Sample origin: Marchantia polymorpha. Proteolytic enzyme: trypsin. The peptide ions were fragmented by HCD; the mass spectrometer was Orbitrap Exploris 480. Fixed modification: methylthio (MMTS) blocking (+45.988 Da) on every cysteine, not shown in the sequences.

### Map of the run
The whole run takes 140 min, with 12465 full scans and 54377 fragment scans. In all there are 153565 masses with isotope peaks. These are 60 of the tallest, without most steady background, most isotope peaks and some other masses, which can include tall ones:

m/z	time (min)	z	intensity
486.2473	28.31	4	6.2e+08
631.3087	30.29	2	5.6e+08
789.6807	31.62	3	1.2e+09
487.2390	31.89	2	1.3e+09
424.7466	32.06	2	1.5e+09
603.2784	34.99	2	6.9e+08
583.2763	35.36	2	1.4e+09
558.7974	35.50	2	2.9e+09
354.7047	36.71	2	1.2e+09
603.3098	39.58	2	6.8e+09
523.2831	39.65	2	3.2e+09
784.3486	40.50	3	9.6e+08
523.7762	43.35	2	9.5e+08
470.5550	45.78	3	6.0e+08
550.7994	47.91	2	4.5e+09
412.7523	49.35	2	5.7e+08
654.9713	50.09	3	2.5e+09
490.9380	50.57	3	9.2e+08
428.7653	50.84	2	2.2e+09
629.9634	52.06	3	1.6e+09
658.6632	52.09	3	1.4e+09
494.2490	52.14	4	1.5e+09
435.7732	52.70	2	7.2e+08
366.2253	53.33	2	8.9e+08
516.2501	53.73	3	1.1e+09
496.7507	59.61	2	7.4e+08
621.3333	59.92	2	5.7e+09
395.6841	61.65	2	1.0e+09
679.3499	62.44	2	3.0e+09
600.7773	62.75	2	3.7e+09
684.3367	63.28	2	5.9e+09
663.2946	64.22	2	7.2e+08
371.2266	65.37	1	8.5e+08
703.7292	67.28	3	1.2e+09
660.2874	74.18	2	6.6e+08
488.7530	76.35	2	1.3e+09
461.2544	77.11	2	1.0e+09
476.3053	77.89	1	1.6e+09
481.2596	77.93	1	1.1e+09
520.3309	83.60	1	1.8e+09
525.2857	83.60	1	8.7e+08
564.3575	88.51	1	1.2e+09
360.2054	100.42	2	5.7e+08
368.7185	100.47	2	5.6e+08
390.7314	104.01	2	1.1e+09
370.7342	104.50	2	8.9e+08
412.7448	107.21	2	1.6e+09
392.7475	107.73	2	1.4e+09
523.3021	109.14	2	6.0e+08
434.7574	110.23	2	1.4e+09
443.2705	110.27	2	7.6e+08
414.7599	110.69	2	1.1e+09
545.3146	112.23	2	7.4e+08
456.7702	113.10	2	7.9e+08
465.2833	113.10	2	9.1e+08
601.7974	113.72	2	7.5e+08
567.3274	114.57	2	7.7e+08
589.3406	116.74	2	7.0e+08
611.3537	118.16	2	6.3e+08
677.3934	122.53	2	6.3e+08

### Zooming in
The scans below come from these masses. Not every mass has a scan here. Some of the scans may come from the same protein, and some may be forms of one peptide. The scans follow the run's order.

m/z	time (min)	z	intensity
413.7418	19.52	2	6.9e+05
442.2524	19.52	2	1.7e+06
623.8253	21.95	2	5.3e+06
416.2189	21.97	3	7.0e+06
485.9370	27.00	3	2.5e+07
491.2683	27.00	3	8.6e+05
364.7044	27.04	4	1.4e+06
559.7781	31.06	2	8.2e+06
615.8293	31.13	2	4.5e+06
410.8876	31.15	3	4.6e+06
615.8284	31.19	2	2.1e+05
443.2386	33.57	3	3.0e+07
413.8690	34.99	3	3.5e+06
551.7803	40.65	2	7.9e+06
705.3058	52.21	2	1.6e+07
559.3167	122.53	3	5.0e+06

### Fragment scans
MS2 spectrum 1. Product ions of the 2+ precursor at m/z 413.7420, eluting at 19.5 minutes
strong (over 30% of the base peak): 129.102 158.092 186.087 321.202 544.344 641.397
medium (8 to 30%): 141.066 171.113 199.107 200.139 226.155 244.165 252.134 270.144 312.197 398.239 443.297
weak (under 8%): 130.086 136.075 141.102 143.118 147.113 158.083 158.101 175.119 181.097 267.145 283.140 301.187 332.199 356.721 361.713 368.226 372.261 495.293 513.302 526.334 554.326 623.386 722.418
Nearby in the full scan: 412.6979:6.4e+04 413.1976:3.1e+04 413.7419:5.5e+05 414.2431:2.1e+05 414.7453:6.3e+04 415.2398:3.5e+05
Matched peaks: 147.113 [y1 +K], 244.165 [y2 +P], 372.261 [y3 +K], 443.297 [y4 +A], 544.344 [y5 +T], 641.397 [y6 +P], 321.202 [y6^2+], 356.721 [y7^2+ +A], 186.087 [b2 +NA], 283.140 [b3 +P], 129.102 [y1-H2O], 130.086 [y1-NH3], 226.155 [y2-H2O], 526.334 [y5-H2O], 623.386 [y6-H2O], 312.197 [y6-H2O^2+], 158.092 [a2], 171.113 [internal PT-CO], 181.097 [internal PT-H2O], 199.107 [internal PT], 200.139 [internal AK], 252.134 [internal APT-H2O], 270.144 [internal APT], 301.187 [internal TAK], 398.239 [internal PTAK], 495.293 [internal PTAKP]
Assignment: NAPTAKPK
ID confidence: confident

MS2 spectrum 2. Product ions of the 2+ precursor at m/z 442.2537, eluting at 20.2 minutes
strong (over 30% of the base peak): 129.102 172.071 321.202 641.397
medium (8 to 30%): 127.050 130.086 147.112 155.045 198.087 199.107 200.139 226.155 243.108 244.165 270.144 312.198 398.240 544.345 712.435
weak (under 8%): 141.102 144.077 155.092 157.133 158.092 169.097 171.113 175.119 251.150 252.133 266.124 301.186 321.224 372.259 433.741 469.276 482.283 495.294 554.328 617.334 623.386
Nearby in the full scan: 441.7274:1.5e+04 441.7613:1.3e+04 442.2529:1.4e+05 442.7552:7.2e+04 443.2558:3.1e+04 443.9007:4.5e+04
Relative to scan 1, this peptide measures about 57.02 Da heavier. The two peak together, so the shorter may have broken off the longer in the ion source. The peaks in common include scan 1's y1, y2, y3, y5, y6 and y6^2+. Moved by the same mass: that scan's b2 to 243.108 (b3 here).
Matched peaks: 147.112 [y1 +K], 244.165 [y2 +P], 372.259 [y3 +K], 544.345 [y5 +TA], 641.397 [y6 +P], 321.202 [y6^2+], 712.435 [y7 +A], 172.071 [b2 +GN], 243.108 [b3 +A], 129.102 [y1-H2O], 130.086 [y1-NH3], 226.155 [y2-H2O], 623.386 [y6-H2O], 312.198 [y6-H2O^2+], 155.045 [b2-NH3], 144.077 [a2], 433.741 [prec-NH3^2+], 141.102 [internal AP-CO], 169.097 [internal AP], 171.113 [internal PT-CO], 199.107 [internal PT], 200.139 [internal AK], 252.133 [internal APT-H2O], 270.144 [internal APT], 301.186 [internal TAK], 398.240 [internal PTAK], 495.294 [internal PTAKP]
Assignment: GNAPTAKPK
ID confidence: confident

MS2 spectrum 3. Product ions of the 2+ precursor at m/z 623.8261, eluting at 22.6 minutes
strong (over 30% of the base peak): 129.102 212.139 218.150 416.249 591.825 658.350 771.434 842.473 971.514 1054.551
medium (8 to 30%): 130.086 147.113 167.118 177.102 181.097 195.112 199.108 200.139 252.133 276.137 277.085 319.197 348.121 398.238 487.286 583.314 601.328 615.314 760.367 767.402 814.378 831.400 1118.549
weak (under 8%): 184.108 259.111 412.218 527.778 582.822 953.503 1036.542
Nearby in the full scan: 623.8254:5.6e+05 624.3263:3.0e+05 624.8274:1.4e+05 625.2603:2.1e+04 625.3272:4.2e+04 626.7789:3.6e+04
Matched peaks: 147.113 [y1 +K], 218.150 [y2 +A], 319.197 [y3 +T], 416.249 [y4 +P], 487.286 [y5 +A], 601.328 [y6 +N], 658.350 [y7 +G], 771.434 [y8 +L], 842.473 [y9 +A], 971.514 [y10 +E], 1118.549 [y11 +M(+15.99)], 276.137 [b2 +KM(+15.99)], 760.367 [b7], 831.400 [b8 +A], 129.102 [y1-H2O], 130.086 [y1-NH3], 200.139 [y2-H2O], 398.238 [y4-H2O], 583.314 [y6-H2O], 953.503 [y10-H2O], 1054.551 [y11-CH4SO], 212.139 [b2-CH4SO], 259.111 [b2-NH3], 412.218 [b4-CH4SO], 767.402 [b8-CH4SO], 814.378 [b8-NH3], 1036.542 [b11-CH4SO], 591.825 [prec-CH4SO^2+], 615.314 [prec-NH3^2+], 181.097 [internal PT-H2O], 199.108 [internal PT], 277.085 [internal M(+15.99)E], 348.121 [internal M(+15.99)EA]
Assignment: KM(+15.99)EALGNAPTAK
ID confidence: confident

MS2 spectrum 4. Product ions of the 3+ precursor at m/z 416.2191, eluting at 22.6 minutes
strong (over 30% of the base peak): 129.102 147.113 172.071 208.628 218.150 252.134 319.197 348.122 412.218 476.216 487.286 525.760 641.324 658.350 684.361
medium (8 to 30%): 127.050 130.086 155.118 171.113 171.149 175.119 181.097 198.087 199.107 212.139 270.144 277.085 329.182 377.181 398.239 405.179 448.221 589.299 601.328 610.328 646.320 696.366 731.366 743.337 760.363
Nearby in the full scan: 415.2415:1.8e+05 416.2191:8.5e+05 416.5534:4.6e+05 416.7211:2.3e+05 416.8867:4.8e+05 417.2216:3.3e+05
The same neutral mass as scan 3, at another charge and at about the same time. The peaks in common include that scan's b7, y1, y2, y3, y5, y6 and y7.
Matched peaks: 147.113 [y1 +K], 218.150 [y2 +A], 319.197 [y3 +T], 208.628 [y4^2+ +P], 487.286 [y5 +A], 601.328 [y6 +N], 658.350 [y7 +G], 405.179 [b3 +KM(+15.99)E], 476.216 [b4 +A], 589.299 [b5 +L], 646.320 [b6 +G], 760.363 [b7 +N], 129.102 [y1-H2O], 130.086 [y1-NH3], 398.239 [y4-H2O], 641.324 [y7-NH3], 212.139 [b2-CH4SO], 412.218 [b4-CH4SO], 696.366 [b7-CH4SO], 743.337 [b7-NH3], 377.181 [a3], 448.221 [a4], 171.113 [internal LG], 172.071 [internal GN], 181.097 [internal PT-H2O], 199.107 [internal PT], 252.134 [internal APT-H2O], 270.144 [internal APT], 277.085 [internal M(+15.99)E], 348.122 [internal M(+15.99)EA]
Assignment: KM(+15.99)EALGNAPTAK
ID confidence: confident

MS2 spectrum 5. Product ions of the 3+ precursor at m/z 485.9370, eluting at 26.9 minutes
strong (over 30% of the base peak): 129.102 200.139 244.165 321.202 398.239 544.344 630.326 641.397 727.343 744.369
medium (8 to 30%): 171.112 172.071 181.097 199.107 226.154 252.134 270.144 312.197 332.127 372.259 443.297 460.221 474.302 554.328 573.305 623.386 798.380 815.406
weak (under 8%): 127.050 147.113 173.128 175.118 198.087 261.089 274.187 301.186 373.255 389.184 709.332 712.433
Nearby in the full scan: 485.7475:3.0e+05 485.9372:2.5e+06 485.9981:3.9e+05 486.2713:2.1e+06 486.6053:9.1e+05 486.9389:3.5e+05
Compared with scan 2, this peptide measures about 572.30 Da heavier. Recurring here: that scan's y1, y2, y3, y5, y6, y6^2+ and y7. Shifted by that mass: scan 2's b2 to 744.369 (b7 here), b3 to 815.406 (b8 here).
Matched peaks: 147.113 [y1 +K], 244.165 [y2 +P], 372.259 [y3 +K], 443.297 [y4 +A], 544.344 [y5 +T], 641.397 [y6 +P], 321.202 [y6^2+], 712.433 [y7 +A], 389.184 [b3 +KME], 460.221 [b4 +A], 573.305 [b5 +L], 630.326 [b6 +G], 744.369 [b7 +N], 815.406 [b8 +A], 129.102 [y1-H2O], 226.154 [y2-H2O], 623.386 [y6-H2O], 312.197 [y6-H2O^2+], 727.343 [b7-NH3], 798.380 [b8-NH3], 171.112 [internal LG], 172.071 [internal GN], 181.097 [internal PT-H2O], 199.107 [internal PT], 200.139 [internal AK], 252.134 [internal APT-H2O], 261.089 [internal ME], 270.144 [internal APT], 301.186 [internal TAK], 332.127 [internal MEA], 398.239 [internal PTAK]
Assignment: KMEALGNAPTAKPK
ID confidence: confident

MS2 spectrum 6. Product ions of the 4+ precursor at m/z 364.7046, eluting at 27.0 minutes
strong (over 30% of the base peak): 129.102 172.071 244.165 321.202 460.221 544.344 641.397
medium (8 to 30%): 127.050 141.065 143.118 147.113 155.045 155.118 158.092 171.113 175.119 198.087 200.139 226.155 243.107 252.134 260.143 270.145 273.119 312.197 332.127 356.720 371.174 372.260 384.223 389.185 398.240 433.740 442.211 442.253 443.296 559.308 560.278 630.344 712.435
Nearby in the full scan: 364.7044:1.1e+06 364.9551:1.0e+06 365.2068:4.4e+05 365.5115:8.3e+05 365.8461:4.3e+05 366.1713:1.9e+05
The same neutral mass as scan 5, at another charge and at about the same time. The peaks in common include that scan's y1, y2, y3, y4, y5, y6, y6^2+ and y7.
Matched peaks: 147.113 [y1 +K], 244.165 [y2 +P], 372.260 [y3 +K], 443.296 [y4 +A], 544.344 [y5 +T], 641.397 [y6 +P], 321.202 [y6^2+], 712.435 [y7 +A], 356.720 [y7^2+], 442.253 [y9^2+ +GN], 260.143 [b2 +KM], 389.185 [b3 +E], 460.221 [b4 +A], 129.102 [y1-H2O], 226.155 [y2-H2O], 312.197 [y6-H2O^2+], 433.740 [y9-NH3^2+], 371.174 [b3-H2O], 442.211 [b4-H2O], 143.118 [internal LG-CO], 171.113 [internal LG], 172.071 [internal GN], 200.139 [internal AK], 243.107 [internal GNA], 252.134 [internal APT-H2O], 270.145 [internal APT], 332.127 [internal MEA], 398.240 [internal PTAK]
Assignment: KMEALGNAPTAKPK
ID confidence: confident

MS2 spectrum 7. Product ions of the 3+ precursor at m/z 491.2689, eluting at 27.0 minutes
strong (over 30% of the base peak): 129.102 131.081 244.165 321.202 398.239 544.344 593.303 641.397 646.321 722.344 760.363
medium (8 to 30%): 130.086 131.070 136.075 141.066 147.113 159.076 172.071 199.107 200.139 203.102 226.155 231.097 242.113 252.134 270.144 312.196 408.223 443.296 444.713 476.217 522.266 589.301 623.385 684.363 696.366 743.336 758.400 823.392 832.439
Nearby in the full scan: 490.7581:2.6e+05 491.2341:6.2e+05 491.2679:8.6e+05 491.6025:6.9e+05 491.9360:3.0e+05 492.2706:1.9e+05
Against scan 6, this peptide measures about 16.00 Da heavier. The peaks in common include scan 6's y1, y2, y4, y5, y6 and y6^2+. Shifted by that mass: scan 6's b4 to 476.217.
Matched peaks: 147.113 [y1 +K], 244.165 [y2 +P], 443.296 [y4 +AK], 544.344 [y5 +T], 641.397 [y6 +P], 321.202 [y6^2+], 476.217 [b4], 589.301 [b5 +L], 646.321 [b6 +G], 760.363 [b7 +N], 129.102 [y1-H2O], 130.086 [y1-NH3], 226.155 [y2-H2O], 623.385 [y6-H2O], 312.196 [y6-H2O^2+], 696.366 [b7-CH4SO], 743.336 [b7-NH3], 172.071 [internal GN], 199.107 [internal PT], 200.139 [internal AK], 252.134 [internal APT-H2O], 270.144 [internal APT], 398.239 [internal PTAK]
Assignment: KM(+15.99)EALGNAPTAKPK
ID confidence: confident

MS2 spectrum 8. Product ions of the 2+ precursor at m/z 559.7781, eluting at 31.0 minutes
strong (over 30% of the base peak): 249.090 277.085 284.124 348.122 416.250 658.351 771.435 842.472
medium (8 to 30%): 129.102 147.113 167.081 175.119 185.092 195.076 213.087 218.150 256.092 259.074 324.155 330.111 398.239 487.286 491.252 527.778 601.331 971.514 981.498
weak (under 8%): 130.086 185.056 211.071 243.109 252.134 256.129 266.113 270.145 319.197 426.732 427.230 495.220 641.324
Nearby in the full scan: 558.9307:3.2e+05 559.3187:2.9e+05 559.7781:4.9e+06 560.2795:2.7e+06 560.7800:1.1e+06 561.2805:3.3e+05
Compared with scan 4, this peptide measures about 128.09 Da lighter. The peaks in common include scan 4's y1, y2, y3, y5, y6 and y7. Shifted by that mass: scan 4's b3 to 277.085 (b2 here), b4 to 348.122 (b3 here).
Matched peaks: 147.113 [y1 +K], 218.150 [y2 +A], 319.197 [y3 +T], 416.250 [y4 +P], 487.286 [y5 +A], 601.331 [y6 +N], 658.351 [y7 +G], 771.435 [y8 +L], 842.472 [y9 +A], 971.514 [y10 +E], 277.085 [b2 +M(+15.99)E], 348.122 [b3 +A], 129.102 [y1-H2O], 130.086 [y1-NH3], 398.239 [y4-H2O], 641.324 [y7-NH3], 213.087 [b2-CH4SO], 259.074 [b2-H2O], 284.124 [b3-CH4SO], 330.111 [b3-H2O], 249.090 [a2], 527.778 [prec-CH4SO^2+], 243.109 [internal GNA], 252.134 [internal APT-H2O], 270.145 [internal APT]
Assignment: M(+15.99)EALGNAPTAK
ID confidence: confident

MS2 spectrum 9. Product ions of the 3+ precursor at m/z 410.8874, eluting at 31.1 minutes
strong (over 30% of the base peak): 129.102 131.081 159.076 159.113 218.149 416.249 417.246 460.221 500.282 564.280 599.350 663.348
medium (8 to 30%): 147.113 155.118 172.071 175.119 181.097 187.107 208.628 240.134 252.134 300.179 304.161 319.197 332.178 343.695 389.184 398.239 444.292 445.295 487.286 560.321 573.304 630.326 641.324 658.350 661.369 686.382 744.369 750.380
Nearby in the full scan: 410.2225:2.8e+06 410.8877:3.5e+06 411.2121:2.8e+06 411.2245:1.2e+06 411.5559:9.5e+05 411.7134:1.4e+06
Compared with scan 4, this peptide measures about 16.00 Da lighter. Shared peaks include that scan's y1, y2, y3, y4^2+, y5 and y7. Shifted by that mass: scan 4's b3 to 389.184, b4 to 460.221, b5 to 573.304, b6 to 630.326, b7 to 744.369.
Matched peaks: 147.113 [y1 +K], 218.149 [y2 +A], 319.197 [y3 +T], 416.249 [y4 +P], 208.628 [y4^2+], 487.286 [y5 +A], 658.350 [y7 +GN], 389.184 [b3 +KME], 460.221 [b4 +A], 573.304 [b5 +L], 630.326 [b6 +G], 744.369 [b7 +N], 129.102 [y1-H2O], 398.239 [y4-H2O], 641.324 [y7-NH3]
Assignment: KMEALGNAPTAK
ID confidence: confident

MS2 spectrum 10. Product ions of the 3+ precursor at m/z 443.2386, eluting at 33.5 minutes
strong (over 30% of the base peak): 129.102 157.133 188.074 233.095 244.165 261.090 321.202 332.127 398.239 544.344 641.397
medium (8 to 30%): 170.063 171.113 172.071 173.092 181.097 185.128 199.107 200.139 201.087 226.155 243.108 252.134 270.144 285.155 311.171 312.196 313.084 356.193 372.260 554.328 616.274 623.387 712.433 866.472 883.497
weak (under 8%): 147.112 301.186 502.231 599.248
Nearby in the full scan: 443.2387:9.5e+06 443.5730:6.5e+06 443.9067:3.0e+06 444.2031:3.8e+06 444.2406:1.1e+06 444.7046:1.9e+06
Against scan 5, the neutral mass is about 128.10 Da lighter. Recurring here: scan 5's y1, y2, y3, y5, y6, y6^2+ and y7. Shifted by that mass: scan 5's b3 to 261.090 (b2 here), b4 to 332.127 (b3 here), b6 to 502.231 (b5 here), b7 to 616.274 (b6 here).
Matched peaks: 147.112 [y1 +K], 244.165 [y2 +P], 372.260 [y3 +K], 544.344 [y5 +TA], 641.397 [y6 +P], 321.202 [y6^2+], 712.433 [y7 +A], 883.497 [y9 +GN], 261.090 [b2 +ME], 332.127 [b3 +A], 502.231 [b5 +LG], 616.274 [b6 +N], 129.102 [y1-H2O], 226.155 [y2-H2O], 623.387 [y6-H2O], 312.196 [y6-H2O^2+], 866.472 [y9-NH3], 599.248 [b6-NH3], 233.095 [a2], 157.133 [internal AL-CO], 171.113 [internal LG], 172.071 [internal GN], 173.092 [internal TA], 181.097 [internal PT-H2O], 185.128 [internal AL], 199.107 [internal PT], 200.139 [internal AK], 201.087 [internal EA], 243.108 [internal GNA], 252.134 [internal APT-H2O], 270.144 [internal APT], 285.155 [internal LGN], 301.186 [internal TAK], 356.193 [internal ALGN], 398.239 [internal PTAK]
Assignment: MEALGNAPTAKPK
ID confidence: confident

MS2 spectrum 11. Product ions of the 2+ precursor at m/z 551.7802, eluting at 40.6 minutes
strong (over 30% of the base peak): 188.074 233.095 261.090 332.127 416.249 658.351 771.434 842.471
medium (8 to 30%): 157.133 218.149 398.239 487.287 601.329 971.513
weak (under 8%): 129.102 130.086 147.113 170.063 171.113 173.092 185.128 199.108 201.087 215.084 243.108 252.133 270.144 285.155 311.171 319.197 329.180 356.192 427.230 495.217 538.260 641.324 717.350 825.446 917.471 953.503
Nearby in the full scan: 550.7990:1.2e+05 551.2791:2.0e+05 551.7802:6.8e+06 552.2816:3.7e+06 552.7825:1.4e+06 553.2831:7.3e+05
Against scan 8, this peptide measures about 16.00 Da lighter. Shared peaks include scan 8's y3, y4, y5, y6, y7, y8, y9 and y10. Shifted by that mass: scan 8's b2 to 261.090, b3 to 332.127.
Matched peaks: 147.113 [y1 +K], 218.149 [y2 +A], 319.197 [y3 +T], 416.249 [y4 +P], 487.287 [y5 +A], 601.329 [y6 +N], 658.351 [y7 +G], 771.434 [y8 +L], 842.471 [y9 +A], 971.513 [y10 +E], 261.090 [b2 +ME], 332.127 [b3 +A], 129.102 [y1-H2O], 130.086 [y1-NH3], 398.239 [y4-H2O], 641.324 [y7-NH3], 825.446 [y9-NH3], 953.503 [y10-H2O], 233.095 [a2], 157.133 [internal AL-CO], 171.113 [internal LG], 173.092 [internal TA], 185.128 [internal AL], 199.108 [internal PT], 201.087 [internal EA], 243.108 [internal GNA], 252.133 [internal APT-H2O], 270.144 [internal APT], 285.155 [internal LGN], 356.192 [internal ALGN]
Assignment: MEALGNAPTAK
ID confidence: confident

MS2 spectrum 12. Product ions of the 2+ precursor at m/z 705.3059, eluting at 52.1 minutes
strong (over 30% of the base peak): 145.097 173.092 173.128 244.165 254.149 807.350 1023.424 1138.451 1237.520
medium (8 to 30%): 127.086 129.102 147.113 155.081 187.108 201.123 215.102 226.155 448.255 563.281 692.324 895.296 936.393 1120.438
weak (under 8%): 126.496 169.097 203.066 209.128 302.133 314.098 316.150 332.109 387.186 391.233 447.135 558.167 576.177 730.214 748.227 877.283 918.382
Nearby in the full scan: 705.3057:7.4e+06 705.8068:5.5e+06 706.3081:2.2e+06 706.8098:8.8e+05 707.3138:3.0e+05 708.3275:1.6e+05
Matched peaks: 147.113 [y1 +K], 244.165 [y2 +P], 391.233 [y3 +F], 448.255 [y4 +G], 563.281 [y5 +D], 692.324 [y6 +E], 807.350 [y7 +D], 936.393 [y8 +E], 1023.424 [y9 +S], 1138.451 [y10 +D], 1237.520 [y11 +V], 173.092 [b2 +AT], 387.186 [b4 +VD], 129.102 [y1-H2O], 226.155 [y2-H2O], 918.382 [y8-H2O], 1120.438 [y10-H2O], 155.081 [b2-H2O], 254.149 [b3-H2O], 145.097 [a2], 173.128 [internal TV-CO], 187.108 [internal VD-CO], 201.123 [internal TV], 203.066 [internal DS], 215.102 [internal VD], 302.133 [internal VDS], 314.098 [internal DSE-H2O], 316.150 [internal TVD], 332.109 [internal DSE], 447.135 [internal DSED]
Assignment: ATVDSEDEDGFPK
ID confidence: confident

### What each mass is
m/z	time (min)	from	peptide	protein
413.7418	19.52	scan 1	NAPTAKPK	FK506-binding protein (A0AAF6BJJ2)
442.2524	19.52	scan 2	GNAPTAKPK	FK506-binding protein (A0AAF6BJJ2)
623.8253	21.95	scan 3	KM(+15.99)EALGNAPTAK	FK506-binding protein (A0AAF6BJJ2)
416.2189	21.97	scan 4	KM(+15.99)EALGNAPTAK	FK506-binding protein (A0AAF6BJJ2)
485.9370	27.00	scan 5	KMEALGNAPTAKPK	FK506-binding protein (A0AAF6BJJ2)
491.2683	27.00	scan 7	KM(+15.99)EALGNAPTAKPK	FK506-binding protein (A0AAF6BJJ2)
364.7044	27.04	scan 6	KMEALGNAPTAKPK	FK506-binding protein (A0AAF6BJJ2)
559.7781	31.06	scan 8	M(+15.99)EALGNAPTAK	FK506-binding protein (A0AAF6BJJ2)
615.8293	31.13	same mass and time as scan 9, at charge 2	KMEALGNAPTAK	FK506-binding protein (A0AAF6BJJ2)
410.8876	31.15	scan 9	KMEALGNAPTAK	FK506-binding protein (A0AAF6BJJ2)
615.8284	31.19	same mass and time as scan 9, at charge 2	KMEALGNAPTAK	FK506-binding protein (A0AAF6BJJ2)
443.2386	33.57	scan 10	MEALGNAPTAKPK	FK506-binding protein (A0AAF6BJJ2)
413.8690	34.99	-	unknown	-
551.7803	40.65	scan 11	MEALGNAPTAK	FK506-binding protein (A0AAF6BJJ2)
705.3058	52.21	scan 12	ATVDSEDEDGFPK	FK506-binding protein (A0AAF6BJJ2)
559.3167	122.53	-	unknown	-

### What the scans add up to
- Scans 1, 2, 3, 4, 5, 6, 7, 8, 9, 10, 11 and 12: 7 peptides of FK506-binding protein (Mp_5g18010, A0AAF6BJJ2). These scans cover residues 179-192 and 207-219 of its 447 residues.